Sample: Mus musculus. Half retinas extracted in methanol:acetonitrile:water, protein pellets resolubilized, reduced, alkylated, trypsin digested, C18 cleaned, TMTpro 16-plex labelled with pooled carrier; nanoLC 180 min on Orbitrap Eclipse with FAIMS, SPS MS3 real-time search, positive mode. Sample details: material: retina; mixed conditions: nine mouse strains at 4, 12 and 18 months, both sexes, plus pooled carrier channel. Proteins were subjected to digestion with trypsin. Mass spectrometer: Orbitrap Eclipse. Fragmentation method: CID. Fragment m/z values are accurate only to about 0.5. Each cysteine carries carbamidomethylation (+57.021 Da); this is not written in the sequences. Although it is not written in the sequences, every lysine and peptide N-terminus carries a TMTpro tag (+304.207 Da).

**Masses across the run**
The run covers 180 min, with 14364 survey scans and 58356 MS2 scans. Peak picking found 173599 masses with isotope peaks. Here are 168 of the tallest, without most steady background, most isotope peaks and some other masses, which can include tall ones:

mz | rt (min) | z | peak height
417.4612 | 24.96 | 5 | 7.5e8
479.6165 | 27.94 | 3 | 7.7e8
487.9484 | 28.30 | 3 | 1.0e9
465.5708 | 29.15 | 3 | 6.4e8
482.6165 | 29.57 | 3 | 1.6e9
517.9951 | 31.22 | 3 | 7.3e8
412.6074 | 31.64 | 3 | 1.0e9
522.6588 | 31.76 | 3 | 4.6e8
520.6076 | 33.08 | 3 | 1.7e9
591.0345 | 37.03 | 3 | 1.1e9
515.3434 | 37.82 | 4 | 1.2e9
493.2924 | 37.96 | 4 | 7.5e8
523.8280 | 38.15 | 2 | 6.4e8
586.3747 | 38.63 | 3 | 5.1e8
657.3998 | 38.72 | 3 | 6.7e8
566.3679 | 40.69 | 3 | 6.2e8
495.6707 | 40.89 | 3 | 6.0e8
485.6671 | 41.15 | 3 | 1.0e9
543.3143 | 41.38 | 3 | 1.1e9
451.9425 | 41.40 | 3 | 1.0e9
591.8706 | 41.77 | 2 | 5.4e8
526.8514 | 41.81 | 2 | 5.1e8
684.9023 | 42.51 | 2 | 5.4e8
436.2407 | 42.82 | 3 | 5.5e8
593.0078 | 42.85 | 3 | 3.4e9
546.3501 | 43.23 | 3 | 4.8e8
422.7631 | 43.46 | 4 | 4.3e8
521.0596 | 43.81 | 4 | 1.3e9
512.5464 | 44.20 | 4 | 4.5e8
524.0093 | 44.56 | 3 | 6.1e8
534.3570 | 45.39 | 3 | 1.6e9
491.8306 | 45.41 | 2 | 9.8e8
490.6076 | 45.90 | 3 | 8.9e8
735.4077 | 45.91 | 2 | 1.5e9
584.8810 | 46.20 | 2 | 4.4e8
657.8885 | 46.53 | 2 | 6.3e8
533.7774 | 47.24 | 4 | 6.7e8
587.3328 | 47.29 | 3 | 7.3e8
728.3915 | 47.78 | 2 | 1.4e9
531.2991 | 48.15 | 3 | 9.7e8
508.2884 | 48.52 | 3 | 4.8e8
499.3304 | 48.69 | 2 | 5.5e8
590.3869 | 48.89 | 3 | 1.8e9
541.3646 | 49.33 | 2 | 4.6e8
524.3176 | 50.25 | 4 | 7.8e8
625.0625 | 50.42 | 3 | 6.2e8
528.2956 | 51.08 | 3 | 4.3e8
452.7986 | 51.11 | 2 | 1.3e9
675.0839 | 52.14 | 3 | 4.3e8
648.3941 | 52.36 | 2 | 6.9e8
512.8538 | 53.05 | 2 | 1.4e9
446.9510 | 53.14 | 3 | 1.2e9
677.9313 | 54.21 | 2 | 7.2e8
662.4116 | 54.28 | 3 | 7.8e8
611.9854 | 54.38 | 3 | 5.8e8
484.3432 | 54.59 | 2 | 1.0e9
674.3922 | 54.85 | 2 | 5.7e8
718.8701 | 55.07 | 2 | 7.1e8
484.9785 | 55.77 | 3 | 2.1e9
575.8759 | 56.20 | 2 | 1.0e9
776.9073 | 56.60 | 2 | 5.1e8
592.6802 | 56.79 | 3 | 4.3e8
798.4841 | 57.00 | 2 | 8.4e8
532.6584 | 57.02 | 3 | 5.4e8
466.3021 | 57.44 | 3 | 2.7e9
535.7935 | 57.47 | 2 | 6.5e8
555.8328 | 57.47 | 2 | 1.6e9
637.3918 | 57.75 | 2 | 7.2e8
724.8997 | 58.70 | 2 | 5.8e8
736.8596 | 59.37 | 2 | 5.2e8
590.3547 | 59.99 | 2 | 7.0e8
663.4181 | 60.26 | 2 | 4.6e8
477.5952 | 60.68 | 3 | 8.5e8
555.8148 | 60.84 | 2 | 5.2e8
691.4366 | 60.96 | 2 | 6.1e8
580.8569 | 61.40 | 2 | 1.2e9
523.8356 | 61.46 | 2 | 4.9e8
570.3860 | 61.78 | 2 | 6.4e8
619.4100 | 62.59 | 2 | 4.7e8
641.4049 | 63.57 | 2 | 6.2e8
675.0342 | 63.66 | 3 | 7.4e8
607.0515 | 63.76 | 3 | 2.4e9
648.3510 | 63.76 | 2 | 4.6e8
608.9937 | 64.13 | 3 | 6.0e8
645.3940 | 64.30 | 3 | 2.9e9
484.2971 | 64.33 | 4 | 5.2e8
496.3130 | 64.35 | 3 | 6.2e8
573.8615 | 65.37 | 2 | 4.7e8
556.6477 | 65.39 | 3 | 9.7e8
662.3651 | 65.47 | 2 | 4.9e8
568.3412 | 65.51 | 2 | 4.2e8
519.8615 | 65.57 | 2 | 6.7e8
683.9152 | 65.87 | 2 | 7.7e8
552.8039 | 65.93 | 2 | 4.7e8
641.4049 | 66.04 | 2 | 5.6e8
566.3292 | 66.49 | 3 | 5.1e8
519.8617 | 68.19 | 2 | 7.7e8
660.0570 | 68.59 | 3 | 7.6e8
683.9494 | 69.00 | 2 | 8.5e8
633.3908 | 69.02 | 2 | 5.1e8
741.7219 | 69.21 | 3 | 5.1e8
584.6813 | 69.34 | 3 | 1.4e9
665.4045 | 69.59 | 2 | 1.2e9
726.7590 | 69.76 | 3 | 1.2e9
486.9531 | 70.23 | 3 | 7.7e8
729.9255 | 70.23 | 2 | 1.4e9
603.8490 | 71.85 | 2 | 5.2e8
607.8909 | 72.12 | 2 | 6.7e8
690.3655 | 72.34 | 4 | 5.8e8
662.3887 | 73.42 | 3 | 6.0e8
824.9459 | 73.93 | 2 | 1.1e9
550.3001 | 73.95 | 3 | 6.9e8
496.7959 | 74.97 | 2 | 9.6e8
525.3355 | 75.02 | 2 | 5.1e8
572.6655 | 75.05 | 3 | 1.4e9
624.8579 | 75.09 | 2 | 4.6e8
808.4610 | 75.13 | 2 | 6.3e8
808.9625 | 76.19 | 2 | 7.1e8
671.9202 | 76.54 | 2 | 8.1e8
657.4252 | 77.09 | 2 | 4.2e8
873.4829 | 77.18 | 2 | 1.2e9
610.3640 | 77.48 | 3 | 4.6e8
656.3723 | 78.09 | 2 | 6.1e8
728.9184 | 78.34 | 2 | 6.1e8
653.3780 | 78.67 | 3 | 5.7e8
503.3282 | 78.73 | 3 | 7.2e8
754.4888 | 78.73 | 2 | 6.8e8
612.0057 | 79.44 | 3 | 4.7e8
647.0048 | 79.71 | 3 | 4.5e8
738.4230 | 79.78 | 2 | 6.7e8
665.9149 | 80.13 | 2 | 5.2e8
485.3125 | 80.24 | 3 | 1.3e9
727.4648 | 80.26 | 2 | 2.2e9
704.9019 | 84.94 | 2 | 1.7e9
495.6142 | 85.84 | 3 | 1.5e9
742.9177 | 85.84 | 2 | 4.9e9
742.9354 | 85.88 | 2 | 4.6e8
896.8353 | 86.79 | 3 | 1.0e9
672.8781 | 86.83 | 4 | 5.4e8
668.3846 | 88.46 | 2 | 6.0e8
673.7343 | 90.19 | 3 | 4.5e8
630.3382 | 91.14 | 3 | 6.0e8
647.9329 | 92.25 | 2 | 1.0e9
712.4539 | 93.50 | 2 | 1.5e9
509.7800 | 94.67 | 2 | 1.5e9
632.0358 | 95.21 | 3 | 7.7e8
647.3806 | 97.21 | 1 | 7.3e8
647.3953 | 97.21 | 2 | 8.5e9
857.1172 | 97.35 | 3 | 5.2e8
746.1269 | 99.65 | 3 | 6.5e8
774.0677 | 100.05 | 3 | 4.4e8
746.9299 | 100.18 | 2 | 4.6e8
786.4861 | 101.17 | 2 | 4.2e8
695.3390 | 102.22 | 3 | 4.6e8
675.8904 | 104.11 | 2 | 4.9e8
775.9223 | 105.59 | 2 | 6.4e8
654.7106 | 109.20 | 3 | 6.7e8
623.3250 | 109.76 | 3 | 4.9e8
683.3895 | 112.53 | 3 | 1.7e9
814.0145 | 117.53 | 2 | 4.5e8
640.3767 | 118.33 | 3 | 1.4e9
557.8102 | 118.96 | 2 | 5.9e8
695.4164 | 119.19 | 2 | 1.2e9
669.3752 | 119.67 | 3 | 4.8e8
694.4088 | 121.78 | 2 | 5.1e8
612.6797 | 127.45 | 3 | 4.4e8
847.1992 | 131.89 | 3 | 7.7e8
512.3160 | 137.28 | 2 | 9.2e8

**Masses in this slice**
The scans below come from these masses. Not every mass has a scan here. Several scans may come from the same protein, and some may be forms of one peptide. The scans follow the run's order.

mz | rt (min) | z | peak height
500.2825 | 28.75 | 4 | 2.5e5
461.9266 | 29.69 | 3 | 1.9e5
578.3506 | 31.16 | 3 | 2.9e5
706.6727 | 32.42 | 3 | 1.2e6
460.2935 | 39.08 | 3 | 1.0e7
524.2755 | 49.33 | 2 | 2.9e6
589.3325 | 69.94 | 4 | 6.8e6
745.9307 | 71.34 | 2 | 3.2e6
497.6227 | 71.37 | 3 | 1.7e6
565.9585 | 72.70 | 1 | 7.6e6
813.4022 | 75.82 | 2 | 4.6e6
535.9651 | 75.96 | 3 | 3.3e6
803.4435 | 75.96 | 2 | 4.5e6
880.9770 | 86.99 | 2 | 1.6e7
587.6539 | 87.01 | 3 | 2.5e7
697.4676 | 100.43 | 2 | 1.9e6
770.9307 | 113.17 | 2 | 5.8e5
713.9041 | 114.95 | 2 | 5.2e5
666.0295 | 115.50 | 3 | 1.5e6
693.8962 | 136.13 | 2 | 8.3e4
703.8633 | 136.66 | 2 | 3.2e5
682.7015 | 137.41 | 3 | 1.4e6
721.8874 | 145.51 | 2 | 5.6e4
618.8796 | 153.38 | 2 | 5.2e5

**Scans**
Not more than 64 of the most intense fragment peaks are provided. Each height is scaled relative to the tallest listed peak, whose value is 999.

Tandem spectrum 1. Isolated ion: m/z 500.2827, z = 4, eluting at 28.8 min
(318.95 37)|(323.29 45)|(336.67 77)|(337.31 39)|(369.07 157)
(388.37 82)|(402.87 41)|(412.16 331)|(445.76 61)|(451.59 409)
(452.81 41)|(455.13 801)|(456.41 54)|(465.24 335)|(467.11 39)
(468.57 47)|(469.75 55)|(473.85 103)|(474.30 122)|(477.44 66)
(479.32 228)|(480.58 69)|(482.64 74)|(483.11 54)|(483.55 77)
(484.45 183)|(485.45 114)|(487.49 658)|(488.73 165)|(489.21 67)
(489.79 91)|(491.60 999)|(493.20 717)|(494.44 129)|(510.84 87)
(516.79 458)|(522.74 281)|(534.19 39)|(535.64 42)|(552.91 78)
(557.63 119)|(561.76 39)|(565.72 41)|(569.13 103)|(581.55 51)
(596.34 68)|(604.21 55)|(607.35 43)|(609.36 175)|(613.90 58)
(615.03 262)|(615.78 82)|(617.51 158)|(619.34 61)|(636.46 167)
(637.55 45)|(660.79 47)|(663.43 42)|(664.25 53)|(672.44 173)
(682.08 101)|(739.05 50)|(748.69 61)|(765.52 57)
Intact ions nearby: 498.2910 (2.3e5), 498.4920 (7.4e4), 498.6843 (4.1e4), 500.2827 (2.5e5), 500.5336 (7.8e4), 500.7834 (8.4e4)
Best match: HDDKEENAK - almost certain
Labelled peaks: 412.16 = b5+++ | 451.59 = y1+ | 455.13 = b6+++ | 493.20 = b7+++ | 516.79 = b8+++ | 522.74 = y2+ | 557.63 = b2+ | 617.51 = b5++ | 636.46 = y3+ | 637.55 = y3+ isotope | 672.44 = b3+ | 682.08 = b6++

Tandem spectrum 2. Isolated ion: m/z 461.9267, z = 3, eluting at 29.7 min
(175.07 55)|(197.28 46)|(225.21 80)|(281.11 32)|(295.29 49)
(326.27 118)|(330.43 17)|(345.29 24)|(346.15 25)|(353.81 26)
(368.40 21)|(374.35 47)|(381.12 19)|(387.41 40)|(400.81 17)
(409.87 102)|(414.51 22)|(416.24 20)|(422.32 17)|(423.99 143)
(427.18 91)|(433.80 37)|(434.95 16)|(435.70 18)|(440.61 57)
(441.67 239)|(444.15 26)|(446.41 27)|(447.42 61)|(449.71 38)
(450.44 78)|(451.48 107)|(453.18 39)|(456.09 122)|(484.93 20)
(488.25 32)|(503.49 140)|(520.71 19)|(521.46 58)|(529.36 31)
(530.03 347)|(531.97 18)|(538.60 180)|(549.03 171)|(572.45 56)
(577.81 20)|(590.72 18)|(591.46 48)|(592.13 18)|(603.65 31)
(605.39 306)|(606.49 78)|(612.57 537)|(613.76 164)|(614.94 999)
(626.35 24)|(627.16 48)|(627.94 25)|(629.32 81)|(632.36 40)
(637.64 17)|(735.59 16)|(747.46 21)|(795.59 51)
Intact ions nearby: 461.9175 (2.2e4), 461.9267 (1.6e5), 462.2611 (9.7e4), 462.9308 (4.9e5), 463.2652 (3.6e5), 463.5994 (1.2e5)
Best match: QRYESAGLR - almost certain
Labelled peaks: 345.29 = y3+ | 441.67 = b4++ | 456.09 = p-H2O+++ | 503.49 = y5+ | 549.03 = b7++ | 572.45 = b2-NH3+ | 605.39 = b8++ | 632.36 = y6+ | 795.59 = y7+

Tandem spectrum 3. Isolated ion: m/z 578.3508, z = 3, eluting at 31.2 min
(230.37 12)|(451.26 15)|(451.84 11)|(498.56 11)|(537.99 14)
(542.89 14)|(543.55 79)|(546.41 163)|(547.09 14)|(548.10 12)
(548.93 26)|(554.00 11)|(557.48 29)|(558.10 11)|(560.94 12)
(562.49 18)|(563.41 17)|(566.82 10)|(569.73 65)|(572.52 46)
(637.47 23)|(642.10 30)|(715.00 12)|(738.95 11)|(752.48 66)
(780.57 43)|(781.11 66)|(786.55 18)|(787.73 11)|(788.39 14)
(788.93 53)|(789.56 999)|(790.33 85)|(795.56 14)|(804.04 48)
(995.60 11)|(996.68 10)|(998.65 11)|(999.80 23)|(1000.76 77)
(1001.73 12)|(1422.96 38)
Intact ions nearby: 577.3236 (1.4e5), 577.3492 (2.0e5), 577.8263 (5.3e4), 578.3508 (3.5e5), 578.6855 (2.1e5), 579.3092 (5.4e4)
Best match: KNSGTGEK - more likely than not
Labelled peaks: 548.93 = b5++ | 572.52 = p-H2O+++ | 637.47 = y3+ | 642.10 = b7++ | 795.56 = y5+

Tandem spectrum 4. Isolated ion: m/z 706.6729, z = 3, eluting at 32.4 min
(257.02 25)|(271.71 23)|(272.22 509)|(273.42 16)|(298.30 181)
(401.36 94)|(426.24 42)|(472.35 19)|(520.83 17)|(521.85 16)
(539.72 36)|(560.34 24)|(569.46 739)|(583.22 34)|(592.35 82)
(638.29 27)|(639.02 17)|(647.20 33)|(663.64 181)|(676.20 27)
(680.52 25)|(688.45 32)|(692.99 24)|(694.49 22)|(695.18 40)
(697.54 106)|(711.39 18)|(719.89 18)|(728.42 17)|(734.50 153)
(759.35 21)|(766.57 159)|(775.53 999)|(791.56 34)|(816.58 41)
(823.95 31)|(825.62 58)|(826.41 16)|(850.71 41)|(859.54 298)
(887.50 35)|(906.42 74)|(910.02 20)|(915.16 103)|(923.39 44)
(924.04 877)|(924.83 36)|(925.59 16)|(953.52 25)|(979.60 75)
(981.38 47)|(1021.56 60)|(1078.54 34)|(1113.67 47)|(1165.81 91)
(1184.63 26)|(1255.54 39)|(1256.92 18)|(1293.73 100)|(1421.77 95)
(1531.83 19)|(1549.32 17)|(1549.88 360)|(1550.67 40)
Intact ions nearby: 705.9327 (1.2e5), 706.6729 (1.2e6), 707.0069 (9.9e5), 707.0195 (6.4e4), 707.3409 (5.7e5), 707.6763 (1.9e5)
Best match: SEAAAGDDGSQQQPAEPR - almost certain
Labelled peaks: 272.22 = y2+ | 401.36 = y3+ | 472.35 = y4+ | 569.46 = y5+ | 592.35 = b3+ | 663.64 = b4+ | 680.52 = y6-NH3+ | 692.99 = y13++ | 697.54 = y6+ | 734.50 = b5+ | 766.57 = b13-H2O++ | 775.53 = b13++ | 791.56 = b6+ | 823.95 = b14++ | 825.62 = y7+ | 850.71 = b15-H2O++ | 859.54 = b15++ | 915.16 = b16-H2O++ | 924.04 = b16++ | 953.52 = y8+ | 1021.56 = b8+ | 1078.54 = b9+ | 1165.81 = b10+ | 1293.73 = b11+ | 1421.77 = b12+ | 1549.88 = b13+

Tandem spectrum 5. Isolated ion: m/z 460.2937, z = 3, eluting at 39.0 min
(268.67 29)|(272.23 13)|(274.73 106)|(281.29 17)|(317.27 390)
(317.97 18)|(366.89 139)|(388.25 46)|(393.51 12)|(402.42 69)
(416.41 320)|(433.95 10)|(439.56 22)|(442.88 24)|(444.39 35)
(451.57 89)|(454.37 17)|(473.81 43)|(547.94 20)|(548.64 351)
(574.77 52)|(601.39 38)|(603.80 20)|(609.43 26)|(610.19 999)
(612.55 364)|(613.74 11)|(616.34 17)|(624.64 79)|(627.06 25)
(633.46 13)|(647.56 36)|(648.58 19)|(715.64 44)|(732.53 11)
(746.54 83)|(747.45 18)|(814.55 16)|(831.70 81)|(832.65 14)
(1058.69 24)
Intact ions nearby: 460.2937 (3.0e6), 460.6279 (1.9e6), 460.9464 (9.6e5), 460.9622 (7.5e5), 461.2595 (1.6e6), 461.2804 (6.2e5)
Best match: RSPSPVK - more likely than not
Labelled peaks: 274.73 = b2++ | 366.89 = b4++ | 416.41 = y5++ | 451.57 = y1+ | 548.64 = b2+ | 647.56 = y3+ | 648.58 = y3+ isotope | 715.64 = b4-NH3+ | 831.70 = y5+ | 832.65 = y5+ isotope

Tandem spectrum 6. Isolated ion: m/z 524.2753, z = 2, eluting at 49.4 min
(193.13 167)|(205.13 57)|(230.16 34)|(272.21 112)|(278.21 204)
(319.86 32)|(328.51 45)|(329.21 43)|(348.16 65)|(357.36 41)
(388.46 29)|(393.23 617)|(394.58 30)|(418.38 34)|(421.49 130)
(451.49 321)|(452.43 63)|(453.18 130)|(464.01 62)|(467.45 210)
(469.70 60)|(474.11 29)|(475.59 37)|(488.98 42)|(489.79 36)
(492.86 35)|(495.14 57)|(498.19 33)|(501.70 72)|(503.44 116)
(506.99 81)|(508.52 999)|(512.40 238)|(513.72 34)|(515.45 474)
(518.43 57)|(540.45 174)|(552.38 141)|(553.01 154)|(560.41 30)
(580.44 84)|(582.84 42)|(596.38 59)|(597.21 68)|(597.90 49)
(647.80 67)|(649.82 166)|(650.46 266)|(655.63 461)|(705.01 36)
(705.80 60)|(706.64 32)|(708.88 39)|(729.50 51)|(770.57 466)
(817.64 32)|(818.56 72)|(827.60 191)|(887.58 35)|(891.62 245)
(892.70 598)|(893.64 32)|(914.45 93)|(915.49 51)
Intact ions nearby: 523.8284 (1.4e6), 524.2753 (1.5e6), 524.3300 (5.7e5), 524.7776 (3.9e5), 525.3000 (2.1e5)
Best match: not identified

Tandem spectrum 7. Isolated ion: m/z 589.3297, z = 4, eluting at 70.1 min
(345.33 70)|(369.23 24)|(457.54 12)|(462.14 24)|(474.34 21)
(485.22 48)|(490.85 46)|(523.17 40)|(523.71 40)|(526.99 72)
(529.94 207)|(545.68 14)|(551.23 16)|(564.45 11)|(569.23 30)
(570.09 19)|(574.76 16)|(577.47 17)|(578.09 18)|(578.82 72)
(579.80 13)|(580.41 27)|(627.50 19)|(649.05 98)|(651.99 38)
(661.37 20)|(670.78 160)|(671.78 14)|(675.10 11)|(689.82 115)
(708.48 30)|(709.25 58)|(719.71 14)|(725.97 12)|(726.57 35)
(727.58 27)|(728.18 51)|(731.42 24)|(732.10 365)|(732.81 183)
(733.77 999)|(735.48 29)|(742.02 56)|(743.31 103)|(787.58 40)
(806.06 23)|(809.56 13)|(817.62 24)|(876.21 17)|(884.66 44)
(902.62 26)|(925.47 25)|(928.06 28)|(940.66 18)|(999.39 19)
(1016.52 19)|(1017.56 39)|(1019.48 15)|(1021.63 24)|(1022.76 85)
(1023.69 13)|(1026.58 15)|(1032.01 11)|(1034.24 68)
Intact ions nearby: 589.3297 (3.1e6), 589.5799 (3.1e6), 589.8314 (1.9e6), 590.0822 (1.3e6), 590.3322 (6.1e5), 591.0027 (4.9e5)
Best match: KWEEDRDTVIEGLR - almost certain
Labelled peaks: 345.33 = y3+ | 474.34 = y4+ | 529.94 = y9++ | 649.05 = b5++ | 651.99 = y11++ | 670.78 = b11+++ | 689.82 = b12+++ | 787.58 = y7+ | 902.62 = y8+ | 1034.24 = b12++

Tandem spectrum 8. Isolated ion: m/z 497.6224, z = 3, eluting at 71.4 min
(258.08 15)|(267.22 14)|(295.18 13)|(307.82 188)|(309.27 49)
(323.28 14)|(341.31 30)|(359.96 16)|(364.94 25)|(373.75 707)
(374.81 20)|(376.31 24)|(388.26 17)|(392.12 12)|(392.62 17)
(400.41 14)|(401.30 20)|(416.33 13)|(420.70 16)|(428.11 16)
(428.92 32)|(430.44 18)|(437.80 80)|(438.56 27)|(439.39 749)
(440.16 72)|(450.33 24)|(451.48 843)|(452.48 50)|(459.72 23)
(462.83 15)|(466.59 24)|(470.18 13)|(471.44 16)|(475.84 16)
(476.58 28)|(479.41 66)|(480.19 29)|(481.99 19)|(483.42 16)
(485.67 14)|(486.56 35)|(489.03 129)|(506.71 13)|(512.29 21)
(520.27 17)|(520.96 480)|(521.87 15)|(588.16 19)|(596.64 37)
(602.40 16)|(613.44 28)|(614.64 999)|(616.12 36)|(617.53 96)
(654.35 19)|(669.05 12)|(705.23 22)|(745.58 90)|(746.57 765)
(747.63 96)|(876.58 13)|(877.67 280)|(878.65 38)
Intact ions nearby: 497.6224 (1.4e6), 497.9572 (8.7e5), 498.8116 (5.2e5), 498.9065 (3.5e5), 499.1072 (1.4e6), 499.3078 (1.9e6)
Best match: ALQEMYK - almost certain
Labelled peaks: 307.82 = y2++ | 373.75 = b4++ | 376.31 = b1+ | 428.92 = y4-H2O++ | 437.80 = y4++ | 439.39 = b5++ | 451.48 = y1+ | 452.48 = y1+ isotope | 520.96 = b6++ | 614.64 = y2+ | 617.53 = b3+ | 745.58 = y3+ | 746.57 = b4+ | 747.63 = b4+ isotope | 877.67 = b5+ | 878.65 = b5+ isotope

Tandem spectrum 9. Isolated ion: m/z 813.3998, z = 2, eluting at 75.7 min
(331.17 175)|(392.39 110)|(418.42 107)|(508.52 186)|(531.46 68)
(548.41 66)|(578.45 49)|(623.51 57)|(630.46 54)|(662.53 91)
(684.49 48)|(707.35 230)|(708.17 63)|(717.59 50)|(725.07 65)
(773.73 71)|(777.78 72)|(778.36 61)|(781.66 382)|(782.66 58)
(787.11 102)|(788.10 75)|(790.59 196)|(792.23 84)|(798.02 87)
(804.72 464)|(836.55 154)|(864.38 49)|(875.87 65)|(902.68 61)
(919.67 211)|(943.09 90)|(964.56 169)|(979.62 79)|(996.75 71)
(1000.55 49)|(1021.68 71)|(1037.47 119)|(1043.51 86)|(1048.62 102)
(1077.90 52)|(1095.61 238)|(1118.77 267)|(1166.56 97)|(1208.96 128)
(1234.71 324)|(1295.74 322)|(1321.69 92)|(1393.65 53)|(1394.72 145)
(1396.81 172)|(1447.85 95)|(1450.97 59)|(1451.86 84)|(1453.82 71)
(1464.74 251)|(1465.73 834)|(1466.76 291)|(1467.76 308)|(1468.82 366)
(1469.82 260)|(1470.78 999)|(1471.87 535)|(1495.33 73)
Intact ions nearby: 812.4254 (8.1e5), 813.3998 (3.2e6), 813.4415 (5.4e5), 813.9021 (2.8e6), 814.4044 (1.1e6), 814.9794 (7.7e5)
Best match: SWEEQMAEVGR - almost certain
Labelled peaks: 331.17 = y3+ | 392.39 = b1+ | 531.46 = y5+ | 578.45 = b2+ | 662.53 = y6+ | 707.35 = b3+ | 708.17 = b3+ isotope | 790.59 = y7+ | 804.72 = p-H2O++ | 836.55 = b4+ | 919.67 = y8+ | 964.56 = b5+ | 1048.62 = y9+ | 1095.61 = b6+ | 1166.56 = b7+ | 1234.71 = y10+ | 1295.74 = b8+ | 1394.72 = b9+ | 1451.86 = b10+

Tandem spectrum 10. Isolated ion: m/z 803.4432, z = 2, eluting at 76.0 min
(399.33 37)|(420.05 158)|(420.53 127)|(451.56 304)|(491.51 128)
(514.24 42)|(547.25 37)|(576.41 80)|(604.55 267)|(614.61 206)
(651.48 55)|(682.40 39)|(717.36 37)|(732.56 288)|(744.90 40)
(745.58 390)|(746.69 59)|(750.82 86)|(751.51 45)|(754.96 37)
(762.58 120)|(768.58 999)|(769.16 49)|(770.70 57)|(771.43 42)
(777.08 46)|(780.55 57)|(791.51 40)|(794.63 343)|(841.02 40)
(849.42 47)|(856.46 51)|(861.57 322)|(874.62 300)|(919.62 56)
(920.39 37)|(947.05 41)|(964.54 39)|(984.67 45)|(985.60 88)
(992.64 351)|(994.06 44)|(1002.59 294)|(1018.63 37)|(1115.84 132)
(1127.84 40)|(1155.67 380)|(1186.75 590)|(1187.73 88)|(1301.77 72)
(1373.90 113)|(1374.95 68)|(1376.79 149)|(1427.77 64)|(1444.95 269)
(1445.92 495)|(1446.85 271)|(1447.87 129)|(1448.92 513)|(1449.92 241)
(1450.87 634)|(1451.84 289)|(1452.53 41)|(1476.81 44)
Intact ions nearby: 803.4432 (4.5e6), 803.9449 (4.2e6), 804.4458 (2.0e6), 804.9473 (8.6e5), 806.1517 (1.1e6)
Against scan 8, the neutral mass is about 115.03 Da heavier. Recurring here: that scan's y1+, y2+ and y3+. Shifted by that mass: that scan's b1+ to 491.51 (b2+ here), b3+ to 732.56 (b4+ here), b4+ to 861.57 (b5+ here), b5+ to 992.64 (b6+ here).
Best match: DALQEMYK - almost certain
Labelled peaks: 420.53 = b1+ | 451.56 = y1+ | 491.51 = b2+ | 576.41 = a3+ | 604.55 = b3+ | 614.61 = y2+ | 732.56 = b4+ | 745.58 = y3+ | 746.69 = y3+ isotope | 794.63 = p-H2O++ | 861.57 = b5+ | 874.62 = y4+ | 984.67 = y5-H2O+ | 985.60 = y5-NH3+ | 992.64 = b6+ | 1002.59 = y5+ | 1115.84 = y6+ | 1155.67 = b7+ | 1186.75 = y7+ | 1187.73 = y7+ isotope

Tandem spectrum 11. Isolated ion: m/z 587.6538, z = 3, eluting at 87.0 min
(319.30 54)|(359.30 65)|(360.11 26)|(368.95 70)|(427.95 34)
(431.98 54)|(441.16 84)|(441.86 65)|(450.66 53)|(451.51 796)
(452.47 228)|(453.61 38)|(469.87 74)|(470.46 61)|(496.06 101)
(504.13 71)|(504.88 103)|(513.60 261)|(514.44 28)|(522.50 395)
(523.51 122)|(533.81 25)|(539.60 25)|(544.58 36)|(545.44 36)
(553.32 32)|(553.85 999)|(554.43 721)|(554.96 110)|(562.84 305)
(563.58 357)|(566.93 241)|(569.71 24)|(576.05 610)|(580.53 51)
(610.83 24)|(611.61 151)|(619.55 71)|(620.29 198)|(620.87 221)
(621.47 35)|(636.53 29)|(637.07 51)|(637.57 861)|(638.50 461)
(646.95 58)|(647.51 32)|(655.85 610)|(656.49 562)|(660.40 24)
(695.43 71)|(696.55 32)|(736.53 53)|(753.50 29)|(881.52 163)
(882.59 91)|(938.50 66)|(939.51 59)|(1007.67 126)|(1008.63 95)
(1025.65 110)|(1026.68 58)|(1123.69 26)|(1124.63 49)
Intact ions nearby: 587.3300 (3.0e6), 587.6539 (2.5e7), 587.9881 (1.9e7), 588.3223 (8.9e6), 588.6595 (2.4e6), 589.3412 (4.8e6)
Best match: FQDWGSVDAK - almost certain
Labelled peaks: 319.30 = y3++ | 368.95 = y4++ | 441.16 = y6++ | 451.51 = y1+ | 469.87 = b5++ | 513.60 = b6++ | 522.50 = y2+ | 523.51 = y2+ isotope | 553.85 = b7-H2O++ | 562.84 = b7++ | 580.53 = b2+ | 611.61 = b8-H2O++ | 619.55 = y3-H2O+ | 620.29 = b8++ | 637.57 = y3+ | 638.50 = y3+ isotope | 695.43 = b3+ | 696.55 = b3+ isotope | 736.53 = y4+ | 881.52 = b4+ | 882.59 = b4+ isotope | 1007.67 = b6-H2O+ | 1008.63 = b6-H2O+ isotope | 1025.65 = b6+ | 1026.68 = b6+ isotope | 1124.63 = b7+

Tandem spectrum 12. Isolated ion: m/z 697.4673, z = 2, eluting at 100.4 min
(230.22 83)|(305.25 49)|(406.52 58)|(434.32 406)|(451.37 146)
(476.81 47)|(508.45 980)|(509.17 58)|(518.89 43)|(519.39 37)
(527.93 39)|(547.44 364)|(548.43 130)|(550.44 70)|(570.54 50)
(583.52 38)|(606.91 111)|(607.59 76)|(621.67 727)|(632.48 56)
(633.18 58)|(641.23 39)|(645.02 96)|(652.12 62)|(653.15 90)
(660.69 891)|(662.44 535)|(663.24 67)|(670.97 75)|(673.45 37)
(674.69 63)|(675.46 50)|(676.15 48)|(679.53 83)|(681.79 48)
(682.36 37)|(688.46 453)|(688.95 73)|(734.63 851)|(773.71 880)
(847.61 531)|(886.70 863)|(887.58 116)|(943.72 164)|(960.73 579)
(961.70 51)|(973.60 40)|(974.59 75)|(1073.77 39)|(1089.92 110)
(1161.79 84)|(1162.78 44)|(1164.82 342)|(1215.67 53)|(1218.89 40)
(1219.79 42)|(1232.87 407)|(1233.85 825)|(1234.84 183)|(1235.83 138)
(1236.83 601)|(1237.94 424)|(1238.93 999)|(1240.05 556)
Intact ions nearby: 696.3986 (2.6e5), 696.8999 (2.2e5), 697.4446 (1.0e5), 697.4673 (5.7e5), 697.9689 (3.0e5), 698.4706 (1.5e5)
Best match: ELILLGK - almost certain
Labelled peaks: 434.32 = b1+ | 451.37 = y1+ | 508.45 = y2+ | 519.39 = a2+ | 547.44 = b2+ | 548.43 = b2+ isotope | 621.67 = y3+ | 632.48 = a3+ | 660.69 = b3+ | 688.46 = p-H2O++ | 734.63 = y4+ | 773.71 = b4+ | 847.61 = y5+ | 886.70 = b5+ | 887.58 = b5+ isotope | 943.72 = b6+ | 960.73 = y6+ | 961.70 = y6+ isotope

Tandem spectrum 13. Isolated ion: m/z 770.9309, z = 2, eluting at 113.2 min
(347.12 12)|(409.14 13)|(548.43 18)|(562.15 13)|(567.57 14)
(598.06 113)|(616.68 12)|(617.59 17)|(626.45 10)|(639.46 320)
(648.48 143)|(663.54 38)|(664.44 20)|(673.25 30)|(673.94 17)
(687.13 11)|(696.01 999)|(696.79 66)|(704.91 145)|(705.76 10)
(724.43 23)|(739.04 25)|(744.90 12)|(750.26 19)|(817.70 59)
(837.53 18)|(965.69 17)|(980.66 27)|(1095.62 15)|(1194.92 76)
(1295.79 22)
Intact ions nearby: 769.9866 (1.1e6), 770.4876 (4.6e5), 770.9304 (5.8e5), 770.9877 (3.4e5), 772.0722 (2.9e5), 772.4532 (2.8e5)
Best match: GTVAAIYDVTLN - highly likely
Labelled peaks: 704.91 = b5+ or b11++ | 724.43 = y6+ | 817.70 = b6+ | 980.66 = b7+ | 1194.92 = b9+ | 1295.79 = b10+

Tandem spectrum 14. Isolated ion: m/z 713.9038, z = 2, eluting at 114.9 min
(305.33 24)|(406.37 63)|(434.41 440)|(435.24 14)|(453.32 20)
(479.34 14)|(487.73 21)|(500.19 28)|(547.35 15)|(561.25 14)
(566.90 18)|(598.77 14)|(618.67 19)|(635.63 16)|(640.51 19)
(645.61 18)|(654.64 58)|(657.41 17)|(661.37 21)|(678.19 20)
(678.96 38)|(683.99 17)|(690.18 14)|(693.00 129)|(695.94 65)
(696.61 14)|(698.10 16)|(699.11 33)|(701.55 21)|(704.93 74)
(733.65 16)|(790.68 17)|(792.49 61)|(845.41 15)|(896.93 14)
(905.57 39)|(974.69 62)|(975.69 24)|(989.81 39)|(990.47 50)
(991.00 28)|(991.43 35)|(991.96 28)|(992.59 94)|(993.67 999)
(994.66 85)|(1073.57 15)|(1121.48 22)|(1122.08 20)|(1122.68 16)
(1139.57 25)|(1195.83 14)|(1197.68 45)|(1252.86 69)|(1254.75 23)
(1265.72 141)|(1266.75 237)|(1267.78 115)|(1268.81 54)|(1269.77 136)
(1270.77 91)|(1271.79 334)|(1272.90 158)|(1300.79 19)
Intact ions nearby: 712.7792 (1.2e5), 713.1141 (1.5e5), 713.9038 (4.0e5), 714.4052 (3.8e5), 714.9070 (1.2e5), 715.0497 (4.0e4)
Best match: EPGGFLSFLR - almost certain
Labelled peaks: 406.37 = a1+ | 434.41 = b1+ | 435.24 = b1+ isotope | 792.49 = b5+ | 905.57 = b6+ | 974.69 = b7-H2O+ | 992.59 = b7+ | 993.67 = y9+ | 994.66 = y9+ isotope | 1139.57 = b8+ | 1252.86 = b9+

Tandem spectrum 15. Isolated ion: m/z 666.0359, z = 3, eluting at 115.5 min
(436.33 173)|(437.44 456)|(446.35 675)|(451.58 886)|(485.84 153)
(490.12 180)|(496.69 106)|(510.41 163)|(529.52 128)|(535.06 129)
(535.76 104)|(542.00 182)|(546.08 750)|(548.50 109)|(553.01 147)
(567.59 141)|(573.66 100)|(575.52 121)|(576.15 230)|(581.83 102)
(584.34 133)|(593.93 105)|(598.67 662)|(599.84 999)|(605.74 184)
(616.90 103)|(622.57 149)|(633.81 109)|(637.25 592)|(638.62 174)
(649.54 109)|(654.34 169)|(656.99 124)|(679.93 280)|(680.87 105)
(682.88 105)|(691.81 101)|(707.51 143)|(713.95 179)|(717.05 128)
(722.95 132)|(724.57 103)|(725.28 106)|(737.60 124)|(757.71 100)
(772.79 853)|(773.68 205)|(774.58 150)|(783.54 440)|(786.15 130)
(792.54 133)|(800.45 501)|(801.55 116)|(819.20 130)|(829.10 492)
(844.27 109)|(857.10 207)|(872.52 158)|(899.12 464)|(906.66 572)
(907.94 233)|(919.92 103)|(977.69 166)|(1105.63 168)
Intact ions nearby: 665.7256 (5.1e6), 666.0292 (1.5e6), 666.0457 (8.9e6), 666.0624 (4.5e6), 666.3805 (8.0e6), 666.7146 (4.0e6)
Best match: VGTETVQAPGSLVISAY - highly likely
Labelled peaks: 546.08 = b8++ | 722.95 = b12++ | 772.79 = b13++ | 792.54 = b5+ | 829.10 = b14++ | 872.52 = b15++ | 899.12 = b16-H2O++ | 906.66 = y9+ | 907.94 = b16++ | 977.69 = y10+ | 1105.63 = y11+

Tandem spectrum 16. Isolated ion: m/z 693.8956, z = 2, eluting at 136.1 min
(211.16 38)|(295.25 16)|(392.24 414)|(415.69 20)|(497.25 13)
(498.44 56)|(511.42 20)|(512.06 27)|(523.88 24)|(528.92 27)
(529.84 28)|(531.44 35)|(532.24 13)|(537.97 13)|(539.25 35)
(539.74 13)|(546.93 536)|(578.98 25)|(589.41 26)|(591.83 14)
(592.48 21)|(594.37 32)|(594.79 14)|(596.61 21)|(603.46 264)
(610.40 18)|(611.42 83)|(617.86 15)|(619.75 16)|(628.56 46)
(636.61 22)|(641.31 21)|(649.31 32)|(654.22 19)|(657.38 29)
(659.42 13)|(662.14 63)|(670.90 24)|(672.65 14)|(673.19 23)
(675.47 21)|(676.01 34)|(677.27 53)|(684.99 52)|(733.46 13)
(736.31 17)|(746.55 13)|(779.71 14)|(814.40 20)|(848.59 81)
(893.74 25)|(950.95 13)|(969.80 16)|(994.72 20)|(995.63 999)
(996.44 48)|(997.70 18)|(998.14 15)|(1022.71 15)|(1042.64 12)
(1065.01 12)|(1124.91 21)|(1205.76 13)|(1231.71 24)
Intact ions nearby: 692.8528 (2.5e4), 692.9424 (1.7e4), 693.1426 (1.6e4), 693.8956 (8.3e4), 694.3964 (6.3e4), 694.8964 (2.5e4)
Best match: IITTDFPLY - almost certain
Labelled peaks: 295.25 = y2+ | 392.24 = y3+ | 531.44 = b2+ | 539.25 = y4+ | 684.99 = p-H2O++ | 848.59 = b5+ | 995.63 = b6+ | 996.44 = b6+ isotope | 1205.76 = b8+

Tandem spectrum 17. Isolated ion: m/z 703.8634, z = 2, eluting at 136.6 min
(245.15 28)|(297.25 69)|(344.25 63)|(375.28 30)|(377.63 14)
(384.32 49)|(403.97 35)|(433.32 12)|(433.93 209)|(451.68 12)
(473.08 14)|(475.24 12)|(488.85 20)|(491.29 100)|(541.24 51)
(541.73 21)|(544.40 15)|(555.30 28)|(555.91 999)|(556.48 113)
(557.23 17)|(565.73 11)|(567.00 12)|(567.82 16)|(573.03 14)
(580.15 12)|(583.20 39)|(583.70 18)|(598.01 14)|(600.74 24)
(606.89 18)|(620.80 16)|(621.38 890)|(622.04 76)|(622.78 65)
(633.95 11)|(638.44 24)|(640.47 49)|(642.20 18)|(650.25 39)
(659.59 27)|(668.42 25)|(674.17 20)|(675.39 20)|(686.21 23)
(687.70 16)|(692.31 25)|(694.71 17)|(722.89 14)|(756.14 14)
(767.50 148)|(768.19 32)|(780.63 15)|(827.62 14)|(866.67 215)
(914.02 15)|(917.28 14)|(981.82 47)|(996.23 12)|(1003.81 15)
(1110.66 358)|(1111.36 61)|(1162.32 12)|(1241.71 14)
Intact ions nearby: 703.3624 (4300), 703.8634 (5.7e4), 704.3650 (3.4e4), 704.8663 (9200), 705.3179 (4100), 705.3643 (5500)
Best match: VYTVVDEMF - almost certain
Labelled peaks: 297.25 = y2+ | 541.24 = y4+ | 668.42 = b3+ | 767.50 = b4+ | 866.67 = b5+ | 981.82 = b6+ | 1110.66 = b7+

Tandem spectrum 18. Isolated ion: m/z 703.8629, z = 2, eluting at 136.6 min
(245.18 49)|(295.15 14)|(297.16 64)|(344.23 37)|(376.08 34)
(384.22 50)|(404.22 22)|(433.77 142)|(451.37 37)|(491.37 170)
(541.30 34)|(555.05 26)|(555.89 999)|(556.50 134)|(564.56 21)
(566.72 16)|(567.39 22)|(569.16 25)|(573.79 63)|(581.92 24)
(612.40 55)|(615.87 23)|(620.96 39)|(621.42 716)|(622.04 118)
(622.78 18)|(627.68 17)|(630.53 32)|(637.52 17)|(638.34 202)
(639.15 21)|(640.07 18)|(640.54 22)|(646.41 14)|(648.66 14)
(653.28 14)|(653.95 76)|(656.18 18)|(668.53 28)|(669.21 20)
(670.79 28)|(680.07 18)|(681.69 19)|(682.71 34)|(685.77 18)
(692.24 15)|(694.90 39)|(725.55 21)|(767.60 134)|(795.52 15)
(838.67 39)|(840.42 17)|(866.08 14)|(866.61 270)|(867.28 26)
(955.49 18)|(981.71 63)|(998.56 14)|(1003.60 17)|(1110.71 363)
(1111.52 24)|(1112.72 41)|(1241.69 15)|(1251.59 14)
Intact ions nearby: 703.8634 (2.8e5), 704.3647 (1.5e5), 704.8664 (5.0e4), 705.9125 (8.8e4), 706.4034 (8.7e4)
Same precursor as scan 17 and at about the same time. Recurring here: that scan's b3+, b4+, b5+, b6+, b7+, y2+ and y4+.
Best match: VYTVVDEMF - almost certain
Labelled peaks: 297.16 = y2+ | 404.22 = b1+ | 541.30 = y4+ | 567.39 = b2+ | 640.54 = a3+ | 668.53 = b3+ | 767.60 = b4+ | 838.67 = a5+ | 866.61 = b5+ | 981.71 = b6+ | 1110.71 = b7+ | 1111.52 = b7+ isotope | 1241.69 = b8+

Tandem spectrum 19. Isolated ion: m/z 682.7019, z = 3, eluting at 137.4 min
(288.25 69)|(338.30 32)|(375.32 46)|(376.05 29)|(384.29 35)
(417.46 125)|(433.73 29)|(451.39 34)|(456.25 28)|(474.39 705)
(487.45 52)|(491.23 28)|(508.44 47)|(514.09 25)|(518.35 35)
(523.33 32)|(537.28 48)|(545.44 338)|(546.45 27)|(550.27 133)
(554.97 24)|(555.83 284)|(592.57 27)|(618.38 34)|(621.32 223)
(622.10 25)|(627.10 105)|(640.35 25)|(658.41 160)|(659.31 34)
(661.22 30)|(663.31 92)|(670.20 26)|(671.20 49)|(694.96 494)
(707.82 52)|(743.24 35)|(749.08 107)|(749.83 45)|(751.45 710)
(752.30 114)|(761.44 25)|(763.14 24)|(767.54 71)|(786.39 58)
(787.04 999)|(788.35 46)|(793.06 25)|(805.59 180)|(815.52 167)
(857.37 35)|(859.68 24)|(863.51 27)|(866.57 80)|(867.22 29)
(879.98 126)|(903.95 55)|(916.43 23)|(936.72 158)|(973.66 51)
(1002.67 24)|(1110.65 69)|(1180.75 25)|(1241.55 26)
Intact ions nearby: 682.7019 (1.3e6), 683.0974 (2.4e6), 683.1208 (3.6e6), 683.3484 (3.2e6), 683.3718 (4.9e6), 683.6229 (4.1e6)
Against scan 17, the neutral mass is about 639.37 Da heavier. Recurring here: scan 17's b4+, b5+ and b7+. Moved by the same mass: scan 17's y4+ to 1180.75 (y10+ here).
Best match: VYTVVDEMFLAGEIR - almost certain
Labelled peaks: 288.25 = y2+ | 417.46 = y3+ | 474.39 = y4+ | 545.44 = y5+ | 546.45 = y5+ isotope | 555.83 = b7++ | 621.32 = b8++ | 658.41 = y6+ | 659.31 = y6+ isotope | 694.96 = b9++ | 751.45 = b10++ | 767.54 = b4+ | 787.04 = b11++ | 805.59 = y7+ | 815.52 = b12++ | 866.57 = b5+ | 879.98 = b13++ | 936.72 = b14++ or y8+ | 1110.65 = b7+ | 1180.75 = y10+

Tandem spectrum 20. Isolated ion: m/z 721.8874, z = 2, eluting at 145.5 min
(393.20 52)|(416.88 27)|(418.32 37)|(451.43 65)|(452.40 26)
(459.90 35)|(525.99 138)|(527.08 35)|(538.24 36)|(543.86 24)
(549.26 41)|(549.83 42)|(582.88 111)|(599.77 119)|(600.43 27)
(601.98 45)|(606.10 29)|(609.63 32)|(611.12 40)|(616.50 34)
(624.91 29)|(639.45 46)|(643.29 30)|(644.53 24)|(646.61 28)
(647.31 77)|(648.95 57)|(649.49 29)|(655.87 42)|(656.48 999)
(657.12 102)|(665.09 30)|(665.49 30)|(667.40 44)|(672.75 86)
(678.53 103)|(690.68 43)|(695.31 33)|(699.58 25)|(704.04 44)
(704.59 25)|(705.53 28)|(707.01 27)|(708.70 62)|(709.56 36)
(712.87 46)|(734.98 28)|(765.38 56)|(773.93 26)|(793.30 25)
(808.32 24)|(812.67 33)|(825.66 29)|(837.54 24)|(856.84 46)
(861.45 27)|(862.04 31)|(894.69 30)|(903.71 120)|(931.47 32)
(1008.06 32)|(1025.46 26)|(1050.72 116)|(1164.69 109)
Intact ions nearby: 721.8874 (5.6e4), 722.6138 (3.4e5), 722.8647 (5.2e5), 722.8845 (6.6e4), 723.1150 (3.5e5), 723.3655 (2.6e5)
Best match: IMEGPAFNFL - almost certain
Labelled peaks: 393.20 = y3+ | 418.32 = b1+ | 678.53 = b3+ | 894.69 = y8+ | 903.71 = b6+ | 1050.72 = b7+ | 1164.69 = b8+

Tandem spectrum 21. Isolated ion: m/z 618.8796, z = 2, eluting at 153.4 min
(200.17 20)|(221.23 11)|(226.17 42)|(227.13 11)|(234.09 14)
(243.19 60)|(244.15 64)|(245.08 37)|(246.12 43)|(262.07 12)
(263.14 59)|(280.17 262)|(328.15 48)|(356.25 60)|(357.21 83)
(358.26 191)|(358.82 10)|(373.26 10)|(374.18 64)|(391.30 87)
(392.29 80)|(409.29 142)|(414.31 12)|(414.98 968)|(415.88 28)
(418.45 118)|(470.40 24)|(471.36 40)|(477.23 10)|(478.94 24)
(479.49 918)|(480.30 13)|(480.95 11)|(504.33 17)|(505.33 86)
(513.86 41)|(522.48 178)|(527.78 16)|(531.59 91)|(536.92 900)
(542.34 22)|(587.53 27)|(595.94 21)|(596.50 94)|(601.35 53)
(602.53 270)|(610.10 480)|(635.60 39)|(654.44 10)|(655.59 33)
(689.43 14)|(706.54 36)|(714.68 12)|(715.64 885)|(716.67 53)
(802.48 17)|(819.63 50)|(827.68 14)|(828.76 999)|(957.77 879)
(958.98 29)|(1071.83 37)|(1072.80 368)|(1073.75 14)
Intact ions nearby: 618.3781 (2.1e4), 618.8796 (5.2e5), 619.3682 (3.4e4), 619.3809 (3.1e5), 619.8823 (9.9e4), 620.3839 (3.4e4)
Best match: ILALLENF - almost certain
Labelled peaks: 263.14 = y2-NH3+ | 280.17 = y2+ | 391.30 = y3-H2O+ | 409.29 = y3+ | 418.45 = b1+ | 505.33 = y4-NH3+ | 522.48 = y4+ | 531.59 = b2+ | 602.53 = b3+ | 610.10 = p-H2O++ | 635.60 = y5+ | 706.54 = y6+ | 715.64 = b4+ | 716.67 = b4+ isotope | 819.63 = y7+ | 828.76 = b5+ | 957.77 = b6+ | 1071.83 = b7+

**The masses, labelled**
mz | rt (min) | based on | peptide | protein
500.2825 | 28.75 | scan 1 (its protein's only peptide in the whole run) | HDDKEENAK | Cntn4 (rests on one peptide)
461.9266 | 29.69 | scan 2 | QRYESAGLR | Pfas
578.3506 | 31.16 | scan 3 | KNSGTGEK (uncertain) | Myef2, if the peptide is right
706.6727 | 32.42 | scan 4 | SEAAAGDDGSQQQPAEPR | Myef2
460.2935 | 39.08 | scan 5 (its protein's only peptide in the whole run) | RSPSPVK (uncertain) | Fgf5, if the peptide is right (rests on one peptide)
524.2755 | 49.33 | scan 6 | unlabelled | -
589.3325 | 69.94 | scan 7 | KWEEDRDTVIEGLR | Agpat3
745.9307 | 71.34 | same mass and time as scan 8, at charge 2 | ALQEMYK | Agpat3
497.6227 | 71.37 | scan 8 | ALQEMYK | Agpat3
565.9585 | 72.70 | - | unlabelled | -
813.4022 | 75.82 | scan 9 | SWEEQMAEVGR | Tfam
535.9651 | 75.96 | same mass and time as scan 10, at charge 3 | DALQEMYK | Agpat3
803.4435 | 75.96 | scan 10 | DALQEMYK | Agpat3
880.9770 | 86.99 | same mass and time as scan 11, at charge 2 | FQDWGSVDAK | Crygc
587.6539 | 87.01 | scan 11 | FQDWGSVDAK | Crygc
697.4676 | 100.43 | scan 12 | ELILLGK | Tfam
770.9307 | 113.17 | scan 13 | GTVAAIYDVTLN | Agpat3
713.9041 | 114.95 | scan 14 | EPGGFLSFLR | Ank1
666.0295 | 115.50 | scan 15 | VGTETVQAPGSLVISAY | Pfas
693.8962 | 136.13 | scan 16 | IITTDFPLY | Ank1
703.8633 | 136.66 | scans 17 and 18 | VYTVVDEMF | Ap2s1
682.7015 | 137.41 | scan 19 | VYTVVDEMFLAGEIR | Ap2s1
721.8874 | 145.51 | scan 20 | IMEGPAFNFL | Pdhb
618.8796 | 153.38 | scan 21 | ILALLENF | Ctnnbl1

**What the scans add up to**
- Scans 2 and 15: 2 peptides of Phosphoribosylformylglycinamidine synthase (Pfas, Q5SUR0). These scans cover residues 811-827 and 965-973 of its 1337 residues.
- Scans 7, 8, 10 and 13: 4 peptides of 1-acyl-sn-glycerol-3-phosphate acyltransferase gamma (Agpat3, Q9D517). These scans cover residues 147-160, 220-231 and 282-289 of its 376 residues.
- Scans 9 and 12: 2 peptides of Transcription factor A, mitochondrial (Tfam, P40630). These scans cover residues 147-153 and 216-226 of its 243 residues.
- Scans 14 and 16: 2 peptides of Ankyrin-1 (Ank1, Q02357). These scans cover residues 1050-1058 and 1331-1340 of its 1862 residues.
- Scans 17, 18 and 19: 2 peptides of AP-2 complex subunit sigma (Ap2s1, P62743). These scans cover residues 110-124 of its 142 residues.